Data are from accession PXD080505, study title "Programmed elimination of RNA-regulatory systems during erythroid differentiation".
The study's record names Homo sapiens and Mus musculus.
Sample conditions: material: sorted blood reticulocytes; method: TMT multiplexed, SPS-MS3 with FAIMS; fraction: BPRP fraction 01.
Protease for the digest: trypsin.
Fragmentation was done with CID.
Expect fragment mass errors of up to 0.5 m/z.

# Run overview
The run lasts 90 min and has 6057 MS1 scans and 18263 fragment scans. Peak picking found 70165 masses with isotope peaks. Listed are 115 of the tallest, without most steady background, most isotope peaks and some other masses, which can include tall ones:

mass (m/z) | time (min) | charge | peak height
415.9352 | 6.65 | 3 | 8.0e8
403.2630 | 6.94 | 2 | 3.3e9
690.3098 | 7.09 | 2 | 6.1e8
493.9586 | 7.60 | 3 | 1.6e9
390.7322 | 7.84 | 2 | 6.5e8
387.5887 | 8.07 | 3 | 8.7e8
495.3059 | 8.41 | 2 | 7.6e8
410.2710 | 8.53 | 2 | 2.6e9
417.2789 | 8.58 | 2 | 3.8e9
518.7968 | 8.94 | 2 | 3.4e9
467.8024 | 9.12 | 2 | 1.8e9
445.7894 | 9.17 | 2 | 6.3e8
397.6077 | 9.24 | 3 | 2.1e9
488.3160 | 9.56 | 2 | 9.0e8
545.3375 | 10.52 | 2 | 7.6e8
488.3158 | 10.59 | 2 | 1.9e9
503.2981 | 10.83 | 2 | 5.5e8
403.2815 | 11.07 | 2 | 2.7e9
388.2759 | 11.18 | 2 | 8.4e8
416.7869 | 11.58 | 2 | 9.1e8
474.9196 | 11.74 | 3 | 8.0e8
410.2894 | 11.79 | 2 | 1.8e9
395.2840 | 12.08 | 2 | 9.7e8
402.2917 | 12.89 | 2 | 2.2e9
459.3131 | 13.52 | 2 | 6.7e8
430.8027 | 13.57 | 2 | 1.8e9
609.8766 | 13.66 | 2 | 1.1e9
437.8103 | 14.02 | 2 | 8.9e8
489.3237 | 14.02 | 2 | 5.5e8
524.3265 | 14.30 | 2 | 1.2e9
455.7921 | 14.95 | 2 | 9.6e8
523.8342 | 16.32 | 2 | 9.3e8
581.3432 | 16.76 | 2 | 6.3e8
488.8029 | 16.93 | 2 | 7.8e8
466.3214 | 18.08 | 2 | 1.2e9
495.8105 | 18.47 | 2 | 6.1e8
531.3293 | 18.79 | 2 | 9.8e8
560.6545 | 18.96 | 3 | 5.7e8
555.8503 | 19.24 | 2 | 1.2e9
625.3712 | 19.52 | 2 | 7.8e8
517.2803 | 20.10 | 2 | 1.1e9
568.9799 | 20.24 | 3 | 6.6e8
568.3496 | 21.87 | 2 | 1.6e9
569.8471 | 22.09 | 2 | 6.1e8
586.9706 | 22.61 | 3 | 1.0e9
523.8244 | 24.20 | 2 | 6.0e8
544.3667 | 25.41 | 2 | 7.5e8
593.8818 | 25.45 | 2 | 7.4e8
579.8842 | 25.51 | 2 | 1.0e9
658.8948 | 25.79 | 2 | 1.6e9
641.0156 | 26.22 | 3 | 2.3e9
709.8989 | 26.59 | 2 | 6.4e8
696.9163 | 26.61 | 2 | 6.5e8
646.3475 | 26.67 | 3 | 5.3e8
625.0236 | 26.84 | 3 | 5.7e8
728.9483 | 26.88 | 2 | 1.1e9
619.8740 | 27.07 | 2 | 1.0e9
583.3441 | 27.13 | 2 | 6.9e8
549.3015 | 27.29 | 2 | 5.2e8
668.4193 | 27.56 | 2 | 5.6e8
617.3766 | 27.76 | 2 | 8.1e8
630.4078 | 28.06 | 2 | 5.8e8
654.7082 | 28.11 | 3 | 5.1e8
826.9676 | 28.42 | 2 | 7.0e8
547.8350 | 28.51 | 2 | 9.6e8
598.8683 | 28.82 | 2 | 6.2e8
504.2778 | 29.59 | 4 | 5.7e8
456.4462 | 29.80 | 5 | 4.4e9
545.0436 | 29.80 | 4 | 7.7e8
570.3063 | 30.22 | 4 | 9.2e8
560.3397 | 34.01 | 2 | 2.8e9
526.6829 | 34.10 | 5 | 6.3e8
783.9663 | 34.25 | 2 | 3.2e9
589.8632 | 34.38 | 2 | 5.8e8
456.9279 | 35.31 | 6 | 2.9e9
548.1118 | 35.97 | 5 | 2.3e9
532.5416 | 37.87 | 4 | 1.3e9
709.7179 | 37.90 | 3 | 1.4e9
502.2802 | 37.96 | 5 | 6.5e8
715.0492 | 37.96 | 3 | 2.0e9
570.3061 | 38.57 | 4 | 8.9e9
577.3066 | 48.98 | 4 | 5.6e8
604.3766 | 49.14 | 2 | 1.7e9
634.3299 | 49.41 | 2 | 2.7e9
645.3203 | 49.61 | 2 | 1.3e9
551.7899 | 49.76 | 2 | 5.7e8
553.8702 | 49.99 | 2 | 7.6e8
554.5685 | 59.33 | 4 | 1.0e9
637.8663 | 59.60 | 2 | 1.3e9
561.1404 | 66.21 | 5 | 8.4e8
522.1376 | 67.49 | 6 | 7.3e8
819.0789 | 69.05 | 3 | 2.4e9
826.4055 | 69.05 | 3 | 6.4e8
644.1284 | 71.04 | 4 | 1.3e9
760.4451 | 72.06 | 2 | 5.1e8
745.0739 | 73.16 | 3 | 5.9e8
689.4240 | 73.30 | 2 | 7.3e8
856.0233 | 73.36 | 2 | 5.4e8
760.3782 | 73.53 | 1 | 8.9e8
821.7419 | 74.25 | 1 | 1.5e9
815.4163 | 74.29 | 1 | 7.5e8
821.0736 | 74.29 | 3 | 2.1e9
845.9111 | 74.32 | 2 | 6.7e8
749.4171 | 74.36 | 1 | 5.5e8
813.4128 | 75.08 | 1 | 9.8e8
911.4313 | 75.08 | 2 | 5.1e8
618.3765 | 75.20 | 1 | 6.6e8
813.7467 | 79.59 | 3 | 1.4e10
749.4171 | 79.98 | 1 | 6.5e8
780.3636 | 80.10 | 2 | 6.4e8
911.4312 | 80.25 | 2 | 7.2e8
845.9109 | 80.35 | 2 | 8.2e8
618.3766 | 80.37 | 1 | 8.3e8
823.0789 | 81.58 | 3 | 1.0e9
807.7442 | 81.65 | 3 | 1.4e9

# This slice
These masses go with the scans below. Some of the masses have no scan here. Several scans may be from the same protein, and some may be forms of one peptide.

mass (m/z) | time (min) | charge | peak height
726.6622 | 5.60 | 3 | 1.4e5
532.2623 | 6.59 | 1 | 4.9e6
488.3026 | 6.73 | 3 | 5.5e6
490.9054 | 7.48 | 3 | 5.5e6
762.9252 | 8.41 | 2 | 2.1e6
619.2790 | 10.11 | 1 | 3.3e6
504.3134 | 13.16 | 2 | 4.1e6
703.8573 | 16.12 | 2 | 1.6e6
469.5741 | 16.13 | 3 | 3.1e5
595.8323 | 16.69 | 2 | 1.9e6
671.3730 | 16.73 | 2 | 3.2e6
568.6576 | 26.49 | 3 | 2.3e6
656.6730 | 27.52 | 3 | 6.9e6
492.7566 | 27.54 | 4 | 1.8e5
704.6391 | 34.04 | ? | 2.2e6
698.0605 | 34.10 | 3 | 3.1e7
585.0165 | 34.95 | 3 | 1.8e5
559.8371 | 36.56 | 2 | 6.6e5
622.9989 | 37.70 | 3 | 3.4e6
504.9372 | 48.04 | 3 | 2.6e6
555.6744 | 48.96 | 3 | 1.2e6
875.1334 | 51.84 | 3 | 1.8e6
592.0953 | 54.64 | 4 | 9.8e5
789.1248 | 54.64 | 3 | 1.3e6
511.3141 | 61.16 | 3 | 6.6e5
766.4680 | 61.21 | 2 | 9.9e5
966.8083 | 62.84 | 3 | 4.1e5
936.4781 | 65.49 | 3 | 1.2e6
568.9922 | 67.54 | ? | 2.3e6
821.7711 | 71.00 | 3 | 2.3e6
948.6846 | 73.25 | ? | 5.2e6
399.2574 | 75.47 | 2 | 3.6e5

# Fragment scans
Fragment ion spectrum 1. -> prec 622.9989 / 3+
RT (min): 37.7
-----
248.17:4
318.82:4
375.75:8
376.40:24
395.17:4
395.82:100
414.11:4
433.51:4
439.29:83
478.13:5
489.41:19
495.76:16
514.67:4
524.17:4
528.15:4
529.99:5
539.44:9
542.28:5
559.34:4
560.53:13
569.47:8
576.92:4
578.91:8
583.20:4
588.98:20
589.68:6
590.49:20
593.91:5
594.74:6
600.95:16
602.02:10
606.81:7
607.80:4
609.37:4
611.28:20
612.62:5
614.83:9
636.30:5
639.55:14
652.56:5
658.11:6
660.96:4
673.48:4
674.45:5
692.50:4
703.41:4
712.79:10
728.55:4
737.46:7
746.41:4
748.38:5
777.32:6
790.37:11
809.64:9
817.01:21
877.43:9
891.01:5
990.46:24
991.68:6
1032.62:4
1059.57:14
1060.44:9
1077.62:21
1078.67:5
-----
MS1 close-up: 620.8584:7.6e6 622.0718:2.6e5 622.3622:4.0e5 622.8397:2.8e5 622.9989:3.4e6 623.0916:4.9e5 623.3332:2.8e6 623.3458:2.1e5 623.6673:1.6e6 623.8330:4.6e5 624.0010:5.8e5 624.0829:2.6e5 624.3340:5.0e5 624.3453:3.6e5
Peaks accounted for: y1 (376.40), y2 (489.41), y3 (636.30), y5 (790.37), y5^2+ (395.82), y8^2+ (560.53), y9^2+ (588.98), y10^2+ (639.55), y11^2+ (712.79), b6 (590.49), b9^2+ (439.29), b11 (1077.62), b11^2+ (539.44), b15^2+ (746.41), b11-H2O (1059.57), b10^2+ or y7^2+ (495.76), y6 or b9 (877.43), b10 or y7 (990.46), b11-H2O 13C (1060.44), b11 13C (1078.67)
Potential peptides:
1. VTNGAFTGEISPGM[Oxidation]IK[TMT6plex] 99%
Protein: Triosephosphate isomerase (Tpi1, P17751)

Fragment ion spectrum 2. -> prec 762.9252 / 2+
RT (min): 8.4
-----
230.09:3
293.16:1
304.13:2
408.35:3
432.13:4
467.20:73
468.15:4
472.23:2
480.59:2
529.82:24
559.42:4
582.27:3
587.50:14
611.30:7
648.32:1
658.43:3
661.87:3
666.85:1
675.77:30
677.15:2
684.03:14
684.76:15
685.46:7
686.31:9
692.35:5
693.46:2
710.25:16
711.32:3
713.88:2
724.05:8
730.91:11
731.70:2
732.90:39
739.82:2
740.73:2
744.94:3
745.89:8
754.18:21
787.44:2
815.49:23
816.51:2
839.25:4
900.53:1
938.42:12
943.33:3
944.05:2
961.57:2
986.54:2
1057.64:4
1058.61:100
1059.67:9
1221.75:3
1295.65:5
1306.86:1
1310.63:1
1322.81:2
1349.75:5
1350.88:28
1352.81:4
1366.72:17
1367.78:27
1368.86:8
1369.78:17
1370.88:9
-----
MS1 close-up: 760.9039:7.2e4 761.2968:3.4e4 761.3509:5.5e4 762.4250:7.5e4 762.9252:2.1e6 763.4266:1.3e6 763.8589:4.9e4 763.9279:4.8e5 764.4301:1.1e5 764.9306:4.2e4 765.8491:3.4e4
Peaks accounted for: y2 (304.13), y3 (467.20), y4 (582.27), y5 (710.25), y6 (839.25), y7 (938.42), b1 (587.50), b2 (686.31), b3 (815.49), b5 (1058.61), b5^2+ (529.82), b6 (1221.75), b6^2+ (611.30), b7 (1350.88), b7^2+ (675.77), y5-H2O (692.35), a1 (559.42), a2 (658.43), a7 (1322.81), p-H2O^2+ (754.18), y3 13C (468.15), y5-H2O 13C (693.46), y5 13C (711.32), b3 13C (816.51), b5 13C (1059.67)
Potential peptides:
1. [TMT6plex]-K[TMT6plex]VEQDYER 99%
Protein: Guanylate-binding protein 7 (Gbp7, Q91Z40)

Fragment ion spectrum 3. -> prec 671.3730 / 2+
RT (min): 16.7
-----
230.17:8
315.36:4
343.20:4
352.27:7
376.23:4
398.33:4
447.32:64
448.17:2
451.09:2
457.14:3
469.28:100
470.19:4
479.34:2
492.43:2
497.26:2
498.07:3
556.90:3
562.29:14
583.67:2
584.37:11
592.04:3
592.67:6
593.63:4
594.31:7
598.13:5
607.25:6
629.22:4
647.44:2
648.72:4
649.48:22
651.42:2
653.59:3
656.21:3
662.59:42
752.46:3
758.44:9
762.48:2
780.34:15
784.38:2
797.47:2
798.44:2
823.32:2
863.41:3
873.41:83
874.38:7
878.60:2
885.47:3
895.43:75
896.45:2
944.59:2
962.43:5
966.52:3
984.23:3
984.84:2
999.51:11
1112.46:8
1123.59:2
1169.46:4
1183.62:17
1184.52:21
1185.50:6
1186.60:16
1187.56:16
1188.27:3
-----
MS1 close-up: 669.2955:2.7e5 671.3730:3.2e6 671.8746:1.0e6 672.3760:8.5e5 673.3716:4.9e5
Peaks accounted for: y1 (376.23), y2 (447.32), y3 (562.29), y5 (784.38), y6 (885.47), y7 (999.51), b1 (343.20), b5 (780.34), b6 (895.43), b7 (966.52), b5-H2O (762.48), a5 (752.46), p-H2O^2+ (662.59), y2 13C (448.17), b6 13C (896.45)
Potential peptides:
1. [TMT6plex]-LNTAEDAK[TMT6plex] with a sodium ion in place of a proton (+21.982 Da) (unlocalised) 90%
Protein: Ran GTPase-activating protein 1 (Rangap1, P46061)

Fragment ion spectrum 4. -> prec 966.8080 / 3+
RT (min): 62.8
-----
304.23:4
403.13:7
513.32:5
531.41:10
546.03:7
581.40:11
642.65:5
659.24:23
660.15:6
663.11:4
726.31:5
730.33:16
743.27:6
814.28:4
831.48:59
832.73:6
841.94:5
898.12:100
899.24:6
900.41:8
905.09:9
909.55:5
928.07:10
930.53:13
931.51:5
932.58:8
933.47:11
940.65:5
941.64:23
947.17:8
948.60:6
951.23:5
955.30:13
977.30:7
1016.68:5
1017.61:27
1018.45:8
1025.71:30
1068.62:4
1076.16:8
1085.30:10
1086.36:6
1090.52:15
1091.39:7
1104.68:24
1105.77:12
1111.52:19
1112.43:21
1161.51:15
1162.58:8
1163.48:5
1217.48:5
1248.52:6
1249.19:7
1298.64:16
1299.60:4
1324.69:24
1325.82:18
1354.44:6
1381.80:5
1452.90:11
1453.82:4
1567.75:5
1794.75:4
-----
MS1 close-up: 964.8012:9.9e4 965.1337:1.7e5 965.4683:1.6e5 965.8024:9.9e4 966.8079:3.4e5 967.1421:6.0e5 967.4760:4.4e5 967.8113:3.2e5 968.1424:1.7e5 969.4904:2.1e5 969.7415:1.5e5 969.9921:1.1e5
Peaks accounted for: y2 (304.23), y3 (403.13), y4 (531.41), y5 (659.24), y6 (730.33), y7 (831.48), y8 (930.53), y9 (1017.61), y10 (1104.68), y17^2+ (905.09), b7 (977.30), b8 (1090.52), b9 (1161.51), b9^2+ (581.40), b10 (1324.69), b11 (1381.80), b12 (1452.90), b13 (1567.75), b15 (1794.75), b15^2+ (898.12), b16^2+ (941.64), b19^2+ (1085.30), y4-H2O (513.32), b16-H2O^2+ (932.58), b18-H2O^2+ (1025.71), b19-H2O^2+ (1076.16), b20-H2O^2+ (1111.52), y5 13C (660.15), y8 13C (931.51), b8 13C (1091.39), y10 13C (1105.77), b9 13C (1162.58), b10 13C (1325.82), b12 13C (1453.82)
Potential peptides:
1. [TMT6plex]-SC[Carbamidomethyl]SVAENIAYGADNLSSVTAQQVER 99%
Protein: ATP-binding cassette sub-family B member 10, mitochondrial (Abcb10, Q9JI39)

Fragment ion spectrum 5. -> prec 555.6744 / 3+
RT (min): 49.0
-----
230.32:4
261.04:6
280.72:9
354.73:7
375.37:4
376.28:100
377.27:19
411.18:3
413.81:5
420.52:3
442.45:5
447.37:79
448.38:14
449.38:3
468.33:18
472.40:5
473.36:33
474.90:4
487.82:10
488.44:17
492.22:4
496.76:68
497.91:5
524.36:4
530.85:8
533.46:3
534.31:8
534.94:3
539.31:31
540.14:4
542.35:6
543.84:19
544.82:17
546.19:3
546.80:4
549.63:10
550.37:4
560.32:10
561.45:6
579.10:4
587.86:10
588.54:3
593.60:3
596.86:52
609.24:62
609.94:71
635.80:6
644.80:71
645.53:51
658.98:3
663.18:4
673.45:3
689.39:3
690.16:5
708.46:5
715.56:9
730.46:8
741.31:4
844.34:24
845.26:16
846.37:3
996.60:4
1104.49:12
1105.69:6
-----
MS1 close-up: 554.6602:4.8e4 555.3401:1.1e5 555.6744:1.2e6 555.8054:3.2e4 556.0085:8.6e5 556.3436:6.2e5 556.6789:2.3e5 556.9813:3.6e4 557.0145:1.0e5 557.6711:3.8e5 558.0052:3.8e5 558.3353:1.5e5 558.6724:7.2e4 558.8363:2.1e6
Peaks accounted for: y1 (376.28), y2 (473.36), y3 (560.32), y3^2+ (280.72), y4 (673.45), y5 (730.46), y6 (844.34), y8^2+ (543.84), y9^2+ (593.60), b4 (708.46), b4^2+ (354.73), b5^2+ (411.18), b6^2+ (468.33), b7^2+ (496.76), b9^2+ (596.86), b10^2+ (645.53), y3-H2O (542.35), b7-H2O^2+ (487.82), b9-H2O^2+ (587.86), p-H2O^3+ (549.63), y1 13C (377.27), y6 13C (845.26)
Potential peptides:
1. [TMT6plex]-LHVEINGISPK[TMT6plex] 99%
Protein: Transforming growth factor beta-1 proprotein (Tgfb1, P04202)

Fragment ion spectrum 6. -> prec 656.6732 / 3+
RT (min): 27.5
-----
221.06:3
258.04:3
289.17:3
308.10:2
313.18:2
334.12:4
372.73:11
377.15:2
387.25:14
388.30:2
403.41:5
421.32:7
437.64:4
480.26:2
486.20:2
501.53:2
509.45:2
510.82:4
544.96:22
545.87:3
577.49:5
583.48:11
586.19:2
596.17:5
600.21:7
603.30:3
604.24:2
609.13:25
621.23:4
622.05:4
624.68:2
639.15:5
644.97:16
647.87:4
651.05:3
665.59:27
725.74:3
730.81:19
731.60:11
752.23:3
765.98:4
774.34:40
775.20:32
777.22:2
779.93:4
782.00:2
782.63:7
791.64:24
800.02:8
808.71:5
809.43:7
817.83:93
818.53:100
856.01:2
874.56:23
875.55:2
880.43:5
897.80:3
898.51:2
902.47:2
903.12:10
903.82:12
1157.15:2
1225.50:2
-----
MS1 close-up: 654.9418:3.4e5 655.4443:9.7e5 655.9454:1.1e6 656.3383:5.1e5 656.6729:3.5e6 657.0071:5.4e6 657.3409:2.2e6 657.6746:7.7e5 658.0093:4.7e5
Peaks accounted for: y3 (387.25), y4^2+ (372.73), y7^2+ (544.96), y8^2+ (609.13), y9^2+ (665.59), y10^2+ (730.81), y11^2+ (774.34), y12^2+ (817.83), y13^2+ (874.56), y13^3+ (583.48), y14^2+ (903.12), b2 (221.06), b3 (334.12), b4 (421.32), b6 (639.15), b7 (752.23), b8 (880.43), b12^2+ (791.64), b6-H2O (621.23), y3 13C (388.30)
Potential peptides:
1. YGISSMIQSQEK[TMT6plex]PDR 99%
Protein: Aspartate--tRNA ligase, cytoplasmic (Dars1, Q922B2)

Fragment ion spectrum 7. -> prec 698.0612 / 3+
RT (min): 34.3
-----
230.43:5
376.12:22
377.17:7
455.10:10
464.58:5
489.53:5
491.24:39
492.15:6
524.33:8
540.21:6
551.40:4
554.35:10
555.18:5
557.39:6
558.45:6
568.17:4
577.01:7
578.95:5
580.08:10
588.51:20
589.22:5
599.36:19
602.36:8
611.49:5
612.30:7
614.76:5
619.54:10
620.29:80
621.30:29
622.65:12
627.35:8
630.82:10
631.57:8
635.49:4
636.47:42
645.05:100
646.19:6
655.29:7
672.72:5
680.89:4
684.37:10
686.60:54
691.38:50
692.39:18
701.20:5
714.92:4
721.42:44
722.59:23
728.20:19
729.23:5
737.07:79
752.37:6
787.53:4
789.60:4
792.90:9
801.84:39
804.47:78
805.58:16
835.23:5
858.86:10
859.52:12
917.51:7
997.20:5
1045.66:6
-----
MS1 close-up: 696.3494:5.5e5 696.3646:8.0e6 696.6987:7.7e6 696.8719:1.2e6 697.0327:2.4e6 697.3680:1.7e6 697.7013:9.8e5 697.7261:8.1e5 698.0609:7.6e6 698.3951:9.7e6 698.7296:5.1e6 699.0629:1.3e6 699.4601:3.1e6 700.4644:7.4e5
Peaks accounted for: y1 (376.12), y2 (491.24), y3 (620.29), y4 (691.38), y5 (804.47), y6 (917.51), y7 (1045.66), y10^2+ (686.60), b4 (721.42), b7^2+ (524.33), b8^2+ (588.51), b9^2+ (645.05), b11^2+ (737.07), b12^2+ (801.84), b13^2+ (858.86), y3-H2O (602.36), b12-NH3^2+ or b12-H2O^2+ (792.90), y1 13C (377.17), y2 13C (492.15), y3 13C (621.30), y4 13C (692.39), b4 13C (722.59), y5 13C (805.58)
Potential peptides:
1. YSLK[TMT6plex]PNDQILAEDK[TMT6plex] 99%
Protein: Adenosine kinase (Adk, P55264)

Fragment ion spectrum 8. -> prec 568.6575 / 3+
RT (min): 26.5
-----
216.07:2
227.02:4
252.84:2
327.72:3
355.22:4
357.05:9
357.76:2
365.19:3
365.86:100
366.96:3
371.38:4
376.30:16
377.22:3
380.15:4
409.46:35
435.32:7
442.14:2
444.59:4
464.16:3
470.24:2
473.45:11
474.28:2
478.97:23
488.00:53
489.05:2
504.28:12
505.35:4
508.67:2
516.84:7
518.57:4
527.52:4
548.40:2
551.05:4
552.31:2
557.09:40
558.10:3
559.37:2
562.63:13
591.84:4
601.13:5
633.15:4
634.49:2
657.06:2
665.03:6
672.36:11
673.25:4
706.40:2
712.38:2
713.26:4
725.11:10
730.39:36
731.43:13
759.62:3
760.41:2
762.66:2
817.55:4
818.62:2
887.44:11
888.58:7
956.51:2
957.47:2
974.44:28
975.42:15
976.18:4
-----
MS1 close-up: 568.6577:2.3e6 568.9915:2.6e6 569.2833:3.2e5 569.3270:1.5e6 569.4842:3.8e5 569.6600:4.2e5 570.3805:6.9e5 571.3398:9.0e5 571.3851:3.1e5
Peaks accounted for: y1 (376.30), y2 (504.28), y4 (730.39), y4^2+ (365.86), y5 (817.55), y5^2+ (409.46), y6^2+ (473.45), y7^2+ (516.84), b3 (559.37), b4 (672.36), b5^2+ (380.15), b6 (887.44), b7 (974.44), b7^2+ (488.00), b7-NH3 (957.47), b7-H2O^2+ (478.97), p-H2O^3+ (562.63), y1 13C (377.22), y2 13C (505.35), y4 13C (731.43), y5 13C (818.62), b6 13C (888.58), b7 13C (975.42)
Potential peptides:
1. [TMT6plex]-ELSISQSPEQK[TMT6plex] 99%
Protein: Double-stranded RNA-specific adenosine deaminase (Adar, Q99MU3)

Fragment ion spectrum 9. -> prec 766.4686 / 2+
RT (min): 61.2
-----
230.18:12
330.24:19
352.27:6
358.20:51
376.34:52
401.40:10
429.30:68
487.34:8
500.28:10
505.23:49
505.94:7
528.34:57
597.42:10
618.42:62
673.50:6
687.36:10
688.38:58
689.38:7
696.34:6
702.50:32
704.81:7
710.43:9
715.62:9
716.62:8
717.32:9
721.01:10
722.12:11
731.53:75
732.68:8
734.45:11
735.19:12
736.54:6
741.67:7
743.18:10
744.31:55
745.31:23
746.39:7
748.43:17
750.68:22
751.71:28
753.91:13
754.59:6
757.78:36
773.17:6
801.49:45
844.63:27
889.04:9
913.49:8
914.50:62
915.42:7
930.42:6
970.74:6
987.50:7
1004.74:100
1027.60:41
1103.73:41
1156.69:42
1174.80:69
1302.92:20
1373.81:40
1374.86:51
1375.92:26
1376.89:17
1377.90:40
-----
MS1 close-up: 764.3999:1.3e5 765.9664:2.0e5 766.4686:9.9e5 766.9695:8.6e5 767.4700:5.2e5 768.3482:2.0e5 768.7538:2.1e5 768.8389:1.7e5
Peaks accounted for: y1 (376.34), y2 (505.23), y3 (618.42), y4 (731.53), y5 (844.63), y6 (1004.74), y7 (1103.73), y8 (1174.80), b1 (358.20), b2 (429.30), b3 (528.34), b4 (688.38), b5 (801.49), b6 (914.50), b7 (1027.60), b8 (1156.69), y2-H2O (487.34), y6-NH3 (987.50), a1 (330.24), a2 (401.40), a3 (500.28), p-H2O^2+ (757.78), b4 13C (689.38), y4 13C (732.68), b6 13C (915.42)
Potential peptides:
1. [TMT6plex]-QAVC[Carbamidomethyl]ILIEK[TMT6plex] 99%
Protein: Tubulin-specific chaperone D (Tbcd, Q8BYA0)

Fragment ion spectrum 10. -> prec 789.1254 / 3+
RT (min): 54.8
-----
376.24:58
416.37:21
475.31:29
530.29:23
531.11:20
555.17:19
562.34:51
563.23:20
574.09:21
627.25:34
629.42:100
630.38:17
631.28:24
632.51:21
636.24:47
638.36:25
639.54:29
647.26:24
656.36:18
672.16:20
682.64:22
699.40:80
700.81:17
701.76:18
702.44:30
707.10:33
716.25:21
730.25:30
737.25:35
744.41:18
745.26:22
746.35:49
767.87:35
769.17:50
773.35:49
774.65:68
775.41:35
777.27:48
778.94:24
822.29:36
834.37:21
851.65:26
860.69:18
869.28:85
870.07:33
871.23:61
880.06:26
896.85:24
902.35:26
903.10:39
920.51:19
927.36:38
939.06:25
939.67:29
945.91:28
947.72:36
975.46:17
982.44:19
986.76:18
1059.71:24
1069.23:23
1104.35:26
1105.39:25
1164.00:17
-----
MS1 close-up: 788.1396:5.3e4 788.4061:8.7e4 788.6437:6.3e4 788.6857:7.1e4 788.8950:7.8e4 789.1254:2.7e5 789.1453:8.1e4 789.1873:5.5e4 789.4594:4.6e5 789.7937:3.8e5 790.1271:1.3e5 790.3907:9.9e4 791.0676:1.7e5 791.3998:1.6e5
Peaks accounted for: y1 (376.24), y2 (475.31), y3 (562.34), y4 (699.40), y10^2+ (656.36), y14^2+ (869.28), y16^2+ (975.46), b2 (416.37), b3 (530.29), b4 (629.42), b7 (927.36), b10^2+ (636.24), b16^2+ (945.91), y12^2+ or b13^2+ (777.27), y3 13C (563.23), b4 13C (630.38)
Potential peptides:
1. [TMT6plex]-SVNVPSNQQSLLGLHSVK[TMT6plex] 99%
Protein: E3 ubiquitin-protein ligase MARCHF3 (Marchf3, F8WJC4)

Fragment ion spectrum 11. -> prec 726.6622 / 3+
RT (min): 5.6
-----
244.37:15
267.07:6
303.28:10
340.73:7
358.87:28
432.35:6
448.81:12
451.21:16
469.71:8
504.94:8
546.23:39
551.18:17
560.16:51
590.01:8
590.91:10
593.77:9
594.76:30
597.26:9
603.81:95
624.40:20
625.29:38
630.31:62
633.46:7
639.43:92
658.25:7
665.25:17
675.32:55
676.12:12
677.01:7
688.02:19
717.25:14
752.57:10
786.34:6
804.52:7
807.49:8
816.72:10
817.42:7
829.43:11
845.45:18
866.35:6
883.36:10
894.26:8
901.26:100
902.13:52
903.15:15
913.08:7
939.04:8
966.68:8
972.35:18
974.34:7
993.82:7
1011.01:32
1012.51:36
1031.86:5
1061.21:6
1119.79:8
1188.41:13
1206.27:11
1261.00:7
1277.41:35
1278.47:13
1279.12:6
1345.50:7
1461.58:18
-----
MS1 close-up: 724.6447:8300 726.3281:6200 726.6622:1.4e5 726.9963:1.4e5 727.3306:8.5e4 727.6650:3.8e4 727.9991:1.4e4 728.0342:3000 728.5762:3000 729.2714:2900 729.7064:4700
Peaks accounted for: y3 (303.28), y4 (432.35), y6 (546.23), y7 (675.32), y9 (901.26), y9^2+ (451.21), y10 (972.35), y12 (1188.41), y15 (1461.58), b4 (717.25), b8^2+ (560.16), b9 (1206.27), b9^2+ (603.81), b10 (1277.41), b10^2+ (639.43), b11^2+ (688.02), b12^2+ (752.57), b13^2+ (816.72), b14^2+ (845.45), y8-H2O (786.34), y9-H2O (883.36), b5-NH3 (829.43), b10-H2O^2+ (630.31), y12^2+ or b9-H2O^2+ (594.76), y9 13C (902.13), b10 13C (1278.47)
Potential peptides:
1. [TMT6plex]-RESDESGESAPEEGGEGAR 99%
Protein: Autophagy-related protein 9A (Atg9a, Q68FE2)

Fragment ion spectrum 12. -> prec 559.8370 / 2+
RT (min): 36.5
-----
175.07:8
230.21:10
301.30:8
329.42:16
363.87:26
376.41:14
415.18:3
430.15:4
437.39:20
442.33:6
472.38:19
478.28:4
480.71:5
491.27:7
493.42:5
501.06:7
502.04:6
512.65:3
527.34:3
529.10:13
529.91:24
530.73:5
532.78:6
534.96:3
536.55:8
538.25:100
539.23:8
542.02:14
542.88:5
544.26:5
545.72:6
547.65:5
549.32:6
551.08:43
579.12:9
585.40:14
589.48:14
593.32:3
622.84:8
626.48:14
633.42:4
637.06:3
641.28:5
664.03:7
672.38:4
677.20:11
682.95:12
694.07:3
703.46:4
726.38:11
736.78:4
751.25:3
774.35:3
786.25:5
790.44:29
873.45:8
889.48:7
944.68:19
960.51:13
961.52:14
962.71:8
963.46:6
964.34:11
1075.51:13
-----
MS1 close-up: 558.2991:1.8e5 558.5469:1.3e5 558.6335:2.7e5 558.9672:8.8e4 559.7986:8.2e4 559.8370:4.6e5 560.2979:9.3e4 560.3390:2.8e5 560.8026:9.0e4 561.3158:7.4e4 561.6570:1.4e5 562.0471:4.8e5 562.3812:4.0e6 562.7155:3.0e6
Peaks accounted for: y1 (175.07), y5 (677.20), y6 (790.44), b1 (329.42), b2 (442.33), b3 (589.48), b4 (726.38), b4^2+ (363.87), b5 (873.45), b5^2+ (437.39), b6 (944.68), a1 (301.30), p-H2O^2+ (551.08)
Potential peptides:
1. [TMT6plex]-VLFHFAR 95%
Protein: ADP-ribosylation factor-binding protein GGA1 (Gga1, Q8R0H9)

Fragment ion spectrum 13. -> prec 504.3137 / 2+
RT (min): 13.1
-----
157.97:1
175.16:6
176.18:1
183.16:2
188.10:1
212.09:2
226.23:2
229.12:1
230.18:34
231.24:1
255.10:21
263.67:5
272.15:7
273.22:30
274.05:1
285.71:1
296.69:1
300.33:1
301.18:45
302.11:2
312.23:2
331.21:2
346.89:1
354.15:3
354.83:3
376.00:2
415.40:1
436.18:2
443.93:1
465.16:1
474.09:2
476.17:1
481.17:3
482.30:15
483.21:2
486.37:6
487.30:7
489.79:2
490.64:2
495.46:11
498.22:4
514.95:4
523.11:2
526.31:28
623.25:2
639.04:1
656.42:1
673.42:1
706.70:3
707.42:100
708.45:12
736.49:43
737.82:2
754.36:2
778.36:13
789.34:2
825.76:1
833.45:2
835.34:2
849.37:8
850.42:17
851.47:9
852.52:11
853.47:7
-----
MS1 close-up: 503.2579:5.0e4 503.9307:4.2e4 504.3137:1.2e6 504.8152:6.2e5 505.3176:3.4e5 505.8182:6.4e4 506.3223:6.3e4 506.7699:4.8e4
Peaks accounted for: y1 (175.16), y2 (272.15), y4 (482.30), y6 (707.42), y6^2+ (354.15), b1 (301.18), b3 (526.31), b5 (736.49), b6 (833.45), y2-NH3 (255.10), a1 (273.22), a3 (498.22), p-H2O^2+ (495.46), y4 13C (483.21), y6 13C (708.45)
Potential peptides:
1. [TMT6plex]-APQPIPR 90%
Protein: Autophagy-related protein 9A (Atg9a, Q68FE2) (or a close relative)

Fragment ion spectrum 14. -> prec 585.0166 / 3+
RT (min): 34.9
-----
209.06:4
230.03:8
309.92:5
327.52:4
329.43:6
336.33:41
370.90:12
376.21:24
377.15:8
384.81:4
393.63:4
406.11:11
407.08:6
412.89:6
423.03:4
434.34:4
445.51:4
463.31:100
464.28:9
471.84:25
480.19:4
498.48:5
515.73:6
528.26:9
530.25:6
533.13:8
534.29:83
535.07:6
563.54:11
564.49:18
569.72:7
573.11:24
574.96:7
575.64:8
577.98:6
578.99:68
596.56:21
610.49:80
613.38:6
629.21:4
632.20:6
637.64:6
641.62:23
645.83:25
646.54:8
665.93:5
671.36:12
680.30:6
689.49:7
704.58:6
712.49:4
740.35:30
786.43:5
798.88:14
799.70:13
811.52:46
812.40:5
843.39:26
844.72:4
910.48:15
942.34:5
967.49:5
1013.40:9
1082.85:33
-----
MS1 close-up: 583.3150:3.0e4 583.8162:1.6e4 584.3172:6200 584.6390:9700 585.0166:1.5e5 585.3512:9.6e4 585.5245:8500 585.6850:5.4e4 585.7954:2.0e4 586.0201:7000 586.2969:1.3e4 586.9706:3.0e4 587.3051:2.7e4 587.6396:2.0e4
Peaks accounted for: y1 (376.21), y2 (463.31), y3 (534.29), y4 (671.36), y4^2+ (336.33), y5 (786.43), y5^2+ (393.63), y6 (843.39), y7 (942.34), y7^2+ (471.84), y8 (1013.40), b3 (528.26), b5 (740.35), b5^2+ (370.90), b6 (811.52), b6^2+ (406.11), b7 (910.48), b8 (967.49), b10^2+ (610.49), b11^2+ (645.83), b12^2+ (689.49), b12-H2O^2+ (680.30), p-H2O^3+ (578.99), y1 13C (377.15), y2 13C (464.28), b6 13C (812.40)
Potential peptides:
1. [TMT6plex]-VQALVAVGDHASK[TMT6plex] 99%
Protein: Aspartate--tRNA ligase, cytoplasmic (Dars1, Q922B2)

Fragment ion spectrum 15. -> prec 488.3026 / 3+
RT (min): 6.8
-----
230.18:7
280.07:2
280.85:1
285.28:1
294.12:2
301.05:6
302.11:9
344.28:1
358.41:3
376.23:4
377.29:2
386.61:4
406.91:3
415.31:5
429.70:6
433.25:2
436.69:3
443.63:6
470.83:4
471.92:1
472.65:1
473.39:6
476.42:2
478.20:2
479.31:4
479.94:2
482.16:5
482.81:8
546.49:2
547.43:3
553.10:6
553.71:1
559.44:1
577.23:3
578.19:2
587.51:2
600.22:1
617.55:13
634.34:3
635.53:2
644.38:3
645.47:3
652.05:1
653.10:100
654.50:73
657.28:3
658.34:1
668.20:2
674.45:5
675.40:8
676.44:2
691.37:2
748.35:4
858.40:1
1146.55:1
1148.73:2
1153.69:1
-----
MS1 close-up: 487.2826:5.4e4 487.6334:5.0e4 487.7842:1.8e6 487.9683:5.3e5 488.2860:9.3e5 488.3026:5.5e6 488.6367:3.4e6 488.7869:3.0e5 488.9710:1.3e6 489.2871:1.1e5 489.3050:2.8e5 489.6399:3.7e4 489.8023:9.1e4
Peaks accounted for: y1 (376.23), y4 (577.23), y5 (634.34), y6 (691.37), y7 (748.35), b1^2+ (294.12)
Potential peptides:
1. [TMT6plex]-K[TMT6plex]QGGGSGGK[TMT6plex] 99%
Protein: Vacuolar protein sorting-associated protein 33A (Vps33a, Q9D2N9)

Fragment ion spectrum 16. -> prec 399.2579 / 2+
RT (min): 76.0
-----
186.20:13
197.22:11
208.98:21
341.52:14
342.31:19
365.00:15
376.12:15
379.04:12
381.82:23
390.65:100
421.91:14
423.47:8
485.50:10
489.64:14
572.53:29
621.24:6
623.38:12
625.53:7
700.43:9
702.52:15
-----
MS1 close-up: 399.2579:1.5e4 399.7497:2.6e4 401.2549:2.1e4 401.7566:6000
Peaks accounted for: nothing assigned
Potential peptides: unidentified

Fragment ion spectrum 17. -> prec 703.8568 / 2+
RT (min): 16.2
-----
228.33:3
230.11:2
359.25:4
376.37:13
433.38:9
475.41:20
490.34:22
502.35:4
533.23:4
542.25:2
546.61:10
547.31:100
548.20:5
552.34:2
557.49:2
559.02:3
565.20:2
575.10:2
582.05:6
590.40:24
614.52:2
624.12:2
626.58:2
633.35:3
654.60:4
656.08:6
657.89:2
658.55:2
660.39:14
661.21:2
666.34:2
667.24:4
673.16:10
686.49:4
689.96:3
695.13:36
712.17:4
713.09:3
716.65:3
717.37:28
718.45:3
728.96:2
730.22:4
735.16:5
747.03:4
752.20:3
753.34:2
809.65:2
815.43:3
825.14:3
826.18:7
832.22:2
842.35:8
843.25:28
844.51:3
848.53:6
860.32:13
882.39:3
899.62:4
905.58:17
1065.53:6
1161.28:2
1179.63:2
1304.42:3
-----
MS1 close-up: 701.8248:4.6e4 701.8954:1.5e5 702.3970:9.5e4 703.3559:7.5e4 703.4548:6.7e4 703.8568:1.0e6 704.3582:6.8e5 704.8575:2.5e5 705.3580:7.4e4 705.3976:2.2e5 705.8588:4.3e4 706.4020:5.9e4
Peaks accounted for: y1 (376.37), y2 (433.38), y3 (490.34), y4 (547.31), y5 (660.39), y6 (717.37), y7 (848.53), y8 (905.58), y9 (1065.53), y10^2+ (590.40), b2 (228.33), b4 (502.35), b8 (860.32), b5-NH3 (542.25), b6-NH3 (673.16), b7-NH3 (730.22), b8-H2O (842.35), b8-NH3 (843.25), p-H2O^2+ (695.13), y4 13C (548.20), y5 13C (661.21), y6 13C (718.45)
Potential peptides:
1. LNNC[Carbamidomethyl]GMGIGGGK[TMT6plex] 99%
Protein: Ran GTPase-activating protein 1 (Rangap1, P46061)

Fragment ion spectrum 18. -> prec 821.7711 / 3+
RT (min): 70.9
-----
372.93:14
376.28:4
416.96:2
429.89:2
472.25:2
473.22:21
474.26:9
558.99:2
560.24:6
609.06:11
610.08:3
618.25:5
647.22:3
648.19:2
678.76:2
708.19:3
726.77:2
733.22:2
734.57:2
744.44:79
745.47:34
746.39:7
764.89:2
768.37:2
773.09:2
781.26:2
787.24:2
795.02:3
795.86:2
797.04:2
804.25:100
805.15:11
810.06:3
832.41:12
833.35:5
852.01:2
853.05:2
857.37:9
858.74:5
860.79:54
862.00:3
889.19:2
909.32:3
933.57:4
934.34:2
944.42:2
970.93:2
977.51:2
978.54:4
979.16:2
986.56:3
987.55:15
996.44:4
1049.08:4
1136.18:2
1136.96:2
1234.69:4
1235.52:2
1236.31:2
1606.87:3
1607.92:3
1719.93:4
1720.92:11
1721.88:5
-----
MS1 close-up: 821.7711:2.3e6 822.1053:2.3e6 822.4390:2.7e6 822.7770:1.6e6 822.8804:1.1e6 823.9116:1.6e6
Peaks accounted for: y1 (376.28), y2 (473.22), y3 (560.24), y4 (647.22), y5 (744.44), y5^2+ (372.93), y6 (857.37), y7 (986.56), b2 (472.25), b5 (832.41), b6 (933.57), b9 (1234.69), b12 (1606.87), b12^2+ (804.25), b13 (1719.93), b13^2+ (860.79), b9-H2O^2+ (609.06), b12-H2O^2+ (795.02), y2 13C (474.26), y5 13C (745.47), b5 13C (833.35), b9 13C (1235.52), b12 13C (1607.92)
Potential peptides:
1. [TMT6plex]-ELNFVTDSVDQELPSSPK[TMT6plex] 99%
Protein: Centrosomal protein of 76 kDa (Cep76, Q0VEJ0)

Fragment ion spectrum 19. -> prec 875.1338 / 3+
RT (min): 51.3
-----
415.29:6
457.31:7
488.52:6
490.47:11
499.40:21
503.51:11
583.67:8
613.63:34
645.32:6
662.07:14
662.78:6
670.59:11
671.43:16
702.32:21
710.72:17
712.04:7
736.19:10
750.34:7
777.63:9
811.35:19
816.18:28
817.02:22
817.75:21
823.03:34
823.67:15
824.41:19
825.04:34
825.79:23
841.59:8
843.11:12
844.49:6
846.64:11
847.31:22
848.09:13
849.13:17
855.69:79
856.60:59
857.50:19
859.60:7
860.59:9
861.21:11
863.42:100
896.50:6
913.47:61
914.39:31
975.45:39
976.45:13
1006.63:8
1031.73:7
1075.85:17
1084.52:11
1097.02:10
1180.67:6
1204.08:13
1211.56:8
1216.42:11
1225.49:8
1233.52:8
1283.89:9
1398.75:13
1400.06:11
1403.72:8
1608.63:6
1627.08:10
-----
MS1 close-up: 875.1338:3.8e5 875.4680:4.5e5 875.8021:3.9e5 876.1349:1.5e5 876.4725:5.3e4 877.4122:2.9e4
Peaks accounted for: y7 (975.45), y7^2+ (488.52), y9^2+ (613.63), y14^2+ (855.69), y18^2+ (1084.52), b2 (457.31), b10 (1283.89), b11 (1398.75), b13^2+ (825.04), b16^2+ (1097.02), y4-NH3 (415.29), y10-H2O^2+ (662.07), b6-NH3 (896.50), b13-H2O^2+ (816.18), b18-H2O^2+ (1180.67), b19-H2O^2+ (1216.42), b6 or y15^2+ (913.47), y9 or b19^2+ (1225.49), y7 13C (976.45)
Potential peptides:
1. [TMT6plex]-ARPFPDGLAEDIDK[TMT6plex]GEVSAR with a sodium ion in place of a proton (+21.982 Da); the site is not settled 40%
Protein: Elongation factor 2 (Eef2, P58252), if the peptide is right

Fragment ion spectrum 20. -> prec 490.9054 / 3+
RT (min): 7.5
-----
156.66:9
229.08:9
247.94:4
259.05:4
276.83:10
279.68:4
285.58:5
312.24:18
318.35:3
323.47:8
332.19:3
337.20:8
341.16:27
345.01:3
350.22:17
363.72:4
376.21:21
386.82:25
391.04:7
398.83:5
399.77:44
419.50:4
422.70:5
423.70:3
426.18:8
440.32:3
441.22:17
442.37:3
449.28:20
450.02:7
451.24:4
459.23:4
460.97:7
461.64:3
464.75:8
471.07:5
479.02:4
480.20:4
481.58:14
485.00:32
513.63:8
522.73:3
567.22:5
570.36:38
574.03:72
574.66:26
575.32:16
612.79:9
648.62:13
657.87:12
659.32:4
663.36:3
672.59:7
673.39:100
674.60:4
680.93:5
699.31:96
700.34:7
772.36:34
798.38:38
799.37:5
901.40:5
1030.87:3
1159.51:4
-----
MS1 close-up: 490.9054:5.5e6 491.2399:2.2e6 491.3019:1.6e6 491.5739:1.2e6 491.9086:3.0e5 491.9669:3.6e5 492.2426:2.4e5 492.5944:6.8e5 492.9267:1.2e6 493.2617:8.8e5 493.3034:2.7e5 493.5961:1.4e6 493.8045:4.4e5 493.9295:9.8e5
Peaks accounted for: y2 (312.24), y2^2+ (156.66), y3 (441.22), y4 (570.36), y5 (699.31), y5^2+ (350.22), y6 (798.38), y6^2+ (399.77), y7^2+ (449.28), y9^3+ (376.21), b2 (459.23), b4 (673.39), b5 (772.36), b5^2+ (386.82), b6 (901.40), b8 (1159.51), b9^2+ (648.62), y5-H2O^2+ (341.16), p-H2O^3+ (485.00), y5 13C (700.34), y6 13C (799.37)
Potential peptides:
1. [TMT6plex]-DNDVVEEEHR 99%
Protein: Serine/threonine-protein phosphatase 4 regulatory subunit 1 (Ppp4r1, Q8K2V1)

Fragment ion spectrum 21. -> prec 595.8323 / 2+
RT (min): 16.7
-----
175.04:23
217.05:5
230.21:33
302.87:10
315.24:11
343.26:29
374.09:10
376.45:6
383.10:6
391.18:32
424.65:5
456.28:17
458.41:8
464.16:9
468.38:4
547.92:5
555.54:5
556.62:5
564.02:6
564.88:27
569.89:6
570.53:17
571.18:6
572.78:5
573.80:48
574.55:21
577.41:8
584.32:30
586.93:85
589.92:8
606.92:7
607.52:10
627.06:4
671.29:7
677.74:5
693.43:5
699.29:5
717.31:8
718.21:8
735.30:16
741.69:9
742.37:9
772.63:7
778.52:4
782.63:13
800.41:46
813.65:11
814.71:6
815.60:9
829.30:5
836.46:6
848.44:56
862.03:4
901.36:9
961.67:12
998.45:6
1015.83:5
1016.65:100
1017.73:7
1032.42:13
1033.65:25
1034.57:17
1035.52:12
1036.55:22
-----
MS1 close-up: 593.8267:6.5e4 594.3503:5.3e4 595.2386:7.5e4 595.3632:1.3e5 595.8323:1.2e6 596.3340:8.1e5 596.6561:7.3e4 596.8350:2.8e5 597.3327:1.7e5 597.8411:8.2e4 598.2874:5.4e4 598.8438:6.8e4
Peaks accounted for: y1 (175.04), y3 (391.18), y6 (735.30), y7 (848.44), y7^2+ (424.65), b1 (343.26), b2 (456.28), b3 (584.32), b4 (671.29), b5 (800.41), b6 (901.36), b7 (1016.65), y3-NH3 (374.09), y6-H2O (717.31), y6-NH3 (718.21), b7-H2O (998.45), a1 (315.24), p-H2O^2+ (586.93), b7 13C (1017.73)
Potential peptides:
1. [TMT6plex]-ILQSETDR 99%
Protein: Disks large-associated protein 5 (Dlgap5, Q8K4R9)

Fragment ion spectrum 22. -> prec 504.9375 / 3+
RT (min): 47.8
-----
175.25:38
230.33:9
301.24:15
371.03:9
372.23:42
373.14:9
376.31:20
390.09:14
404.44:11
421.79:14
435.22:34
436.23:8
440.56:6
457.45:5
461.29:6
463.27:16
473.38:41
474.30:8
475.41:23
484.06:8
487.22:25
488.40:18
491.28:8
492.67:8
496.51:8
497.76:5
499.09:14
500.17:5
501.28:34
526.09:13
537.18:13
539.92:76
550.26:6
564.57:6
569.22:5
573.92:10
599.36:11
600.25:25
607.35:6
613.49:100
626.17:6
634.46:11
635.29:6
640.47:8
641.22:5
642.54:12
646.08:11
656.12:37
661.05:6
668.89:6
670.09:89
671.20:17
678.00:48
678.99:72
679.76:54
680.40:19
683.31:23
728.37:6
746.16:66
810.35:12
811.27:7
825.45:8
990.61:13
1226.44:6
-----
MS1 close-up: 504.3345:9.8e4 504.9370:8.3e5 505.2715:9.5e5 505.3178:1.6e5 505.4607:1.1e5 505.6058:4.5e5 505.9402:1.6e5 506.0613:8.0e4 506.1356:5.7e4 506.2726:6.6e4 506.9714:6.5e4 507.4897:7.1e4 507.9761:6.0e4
Peaks accounted for: nothing assigned
Potential peptides: unassigned

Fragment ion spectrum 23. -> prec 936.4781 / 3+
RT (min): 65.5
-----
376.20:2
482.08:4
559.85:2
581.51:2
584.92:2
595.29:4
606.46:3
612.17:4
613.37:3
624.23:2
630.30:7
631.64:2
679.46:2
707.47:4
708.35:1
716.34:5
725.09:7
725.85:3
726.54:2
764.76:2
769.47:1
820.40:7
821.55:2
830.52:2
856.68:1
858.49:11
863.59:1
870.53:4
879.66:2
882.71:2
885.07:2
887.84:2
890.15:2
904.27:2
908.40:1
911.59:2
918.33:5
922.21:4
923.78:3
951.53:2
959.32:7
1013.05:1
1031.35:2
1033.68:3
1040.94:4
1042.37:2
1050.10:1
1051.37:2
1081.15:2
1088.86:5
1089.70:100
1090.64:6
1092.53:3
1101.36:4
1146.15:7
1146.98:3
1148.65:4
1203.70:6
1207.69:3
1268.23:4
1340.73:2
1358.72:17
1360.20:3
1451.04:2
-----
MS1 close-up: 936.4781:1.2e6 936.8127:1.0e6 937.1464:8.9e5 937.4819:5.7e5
Peaks accounted for: y3 (606.46), y4 (707.47), y5 (870.53), y6 (1033.68), y7 (1148.65), y9 (1358.72), y10^2+ (858.49), y14^2+ (1089.70), y15^2+ (1146.15), y16^2+ (1203.70), y17^2+ (1268.23), b6 (630.30), b10 (1092.53), b13^2+ (830.52), y9-H2O (1340.73), y4 13C (708.35)
Potential peptides:
1. NGTEDLPYAMK[TMT6plex]PIDYYTETK[TMT6plex] 99%
Protein: Sterol-4-alpha-carboxylate 3-dehydrogenase, decarboxylating (Nsdhl, Q9R1J0)

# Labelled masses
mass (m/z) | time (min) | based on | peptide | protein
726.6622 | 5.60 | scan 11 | [TMT6plex]-RESDESGESAPEEGGEGAR | Atg9a
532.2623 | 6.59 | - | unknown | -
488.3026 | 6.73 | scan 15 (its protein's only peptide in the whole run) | [TMT6plex]-K[TMT6plex]QGGGSGGK[TMT6plex] | Vps33a (rests on one peptide)
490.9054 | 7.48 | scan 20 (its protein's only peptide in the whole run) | [TMT6plex]-DNDVVEEEHR | Ppp4r1 (rests on one peptide)
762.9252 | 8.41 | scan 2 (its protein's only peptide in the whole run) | [TMT6plex]-K[TMT6plex]VEQDYER | Gbp7 (rests on one peptide)
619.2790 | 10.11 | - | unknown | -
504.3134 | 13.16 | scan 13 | [TMT6plex]-APQPIPR | Atg9a (or a close relative)
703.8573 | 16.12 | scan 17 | LNNC[Carbamidomethyl]GMGIGGGK[TMT6plex] | Rangap1
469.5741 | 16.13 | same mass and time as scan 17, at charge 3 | LNNC[Carbamidomethyl]GMGIGGGK[TMT6plex] | Rangap1
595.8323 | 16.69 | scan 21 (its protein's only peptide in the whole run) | [TMT6plex]-ILQSETDR | Dlgap5 (rests on one peptide)
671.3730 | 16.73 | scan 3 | [TMT6plex]-LNTAEDAK[TMT6plex], carrying a sodium ion in place of a proton (+21.982 Da) at an undetermined site | Rangap1
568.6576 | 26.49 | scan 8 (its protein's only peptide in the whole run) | [TMT6plex]-ELSISQSPEQK[TMT6plex] | Adar (rests on one peptide)
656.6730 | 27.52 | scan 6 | YGISSMIQSQEK[TMT6plex]PDR | Dars1
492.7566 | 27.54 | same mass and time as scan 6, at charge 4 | YGISSMIQSQEK[TMT6plex]PDR | Dars1
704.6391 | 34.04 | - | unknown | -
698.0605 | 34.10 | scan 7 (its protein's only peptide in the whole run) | YSLK[TMT6plex]PNDQILAEDK[TMT6plex] | Adk (rests on one peptide)
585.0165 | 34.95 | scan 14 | [TMT6plex]-VQALVAVGDHASK[TMT6plex] | Dars1
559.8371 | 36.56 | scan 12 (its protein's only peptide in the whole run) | [TMT6plex]-VLFHFAR | Gga1 (rests on one peptide)
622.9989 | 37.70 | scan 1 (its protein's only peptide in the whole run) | VTNGAFTGEISPGM[Oxidation]IK[TMT6plex] | Tpi1 (rests on one peptide)
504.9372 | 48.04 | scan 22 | unknown | -
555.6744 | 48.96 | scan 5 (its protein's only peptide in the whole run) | [TMT6plex]-LHVEINGISPK[TMT6plex] | Tgfb1 (rests on one peptide)
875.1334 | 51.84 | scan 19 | [TMT6plex]-ARPFPDGLAEDIDK[TMT6plex]GEVSAR, carrying a sodium ion in place of a proton (+21.982 Da) at an undetermined site (only a guess) | Eef2, if the peptide is right
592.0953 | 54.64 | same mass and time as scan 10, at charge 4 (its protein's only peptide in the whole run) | [TMT6plex]-SVNVPSNQQSLLGLHSVK[TMT6plex] | Marchf3 (rests on one peptide)
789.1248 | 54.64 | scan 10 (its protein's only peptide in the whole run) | [TMT6plex]-SVNVPSNQQSLLGLHSVK[TMT6plex] | Marchf3 (rests on one peptide)
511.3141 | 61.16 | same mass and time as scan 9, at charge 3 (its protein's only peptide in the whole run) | [TMT6plex]-QAVC[Carbamidomethyl]ILIEK[TMT6plex] | Tbcd (rests on one peptide)
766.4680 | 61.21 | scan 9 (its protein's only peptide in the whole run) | [TMT6plex]-QAVC[Carbamidomethyl]ILIEK[TMT6plex] | Tbcd (rests on one peptide)
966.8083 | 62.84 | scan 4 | [TMT6plex]-SC[Carbamidomethyl]SVAENIAYGADNLSSVTAQQVER | Abcb10
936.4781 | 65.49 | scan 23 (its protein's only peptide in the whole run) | NGTEDLPYAMK[TMT6plex]PIDYYTETK[TMT6plex] | Nsdhl (rests on one peptide)
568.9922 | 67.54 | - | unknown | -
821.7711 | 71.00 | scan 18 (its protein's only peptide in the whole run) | [TMT6plex]-ELNFVTDSVDQELPSSPK[TMT6plex] | Cep76 (rests on one peptide)
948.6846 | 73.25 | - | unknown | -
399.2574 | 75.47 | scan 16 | unknown | -

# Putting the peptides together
- Scans 3 and 17: 2 peptides of Ran GTPase-activating protein 1 (Rangap1, P46061). These scans cover residues 32-39 and 149-160 of its 589 residues.
- Scans 6 and 14: 2 peptides of Aspartate--tRNA ligase, cytoplasmic (Dars1, Q922B2). These scans cover residues 29-43 and 87-99 of its 501 residues.
- Scans 11 and 13: 2 peptides of Autophagy-related protein 9A (Atg9a, Q68FE2). These scans cover residues 733-758 of its 839 residues. 1 of the peptides could also come from a close relative.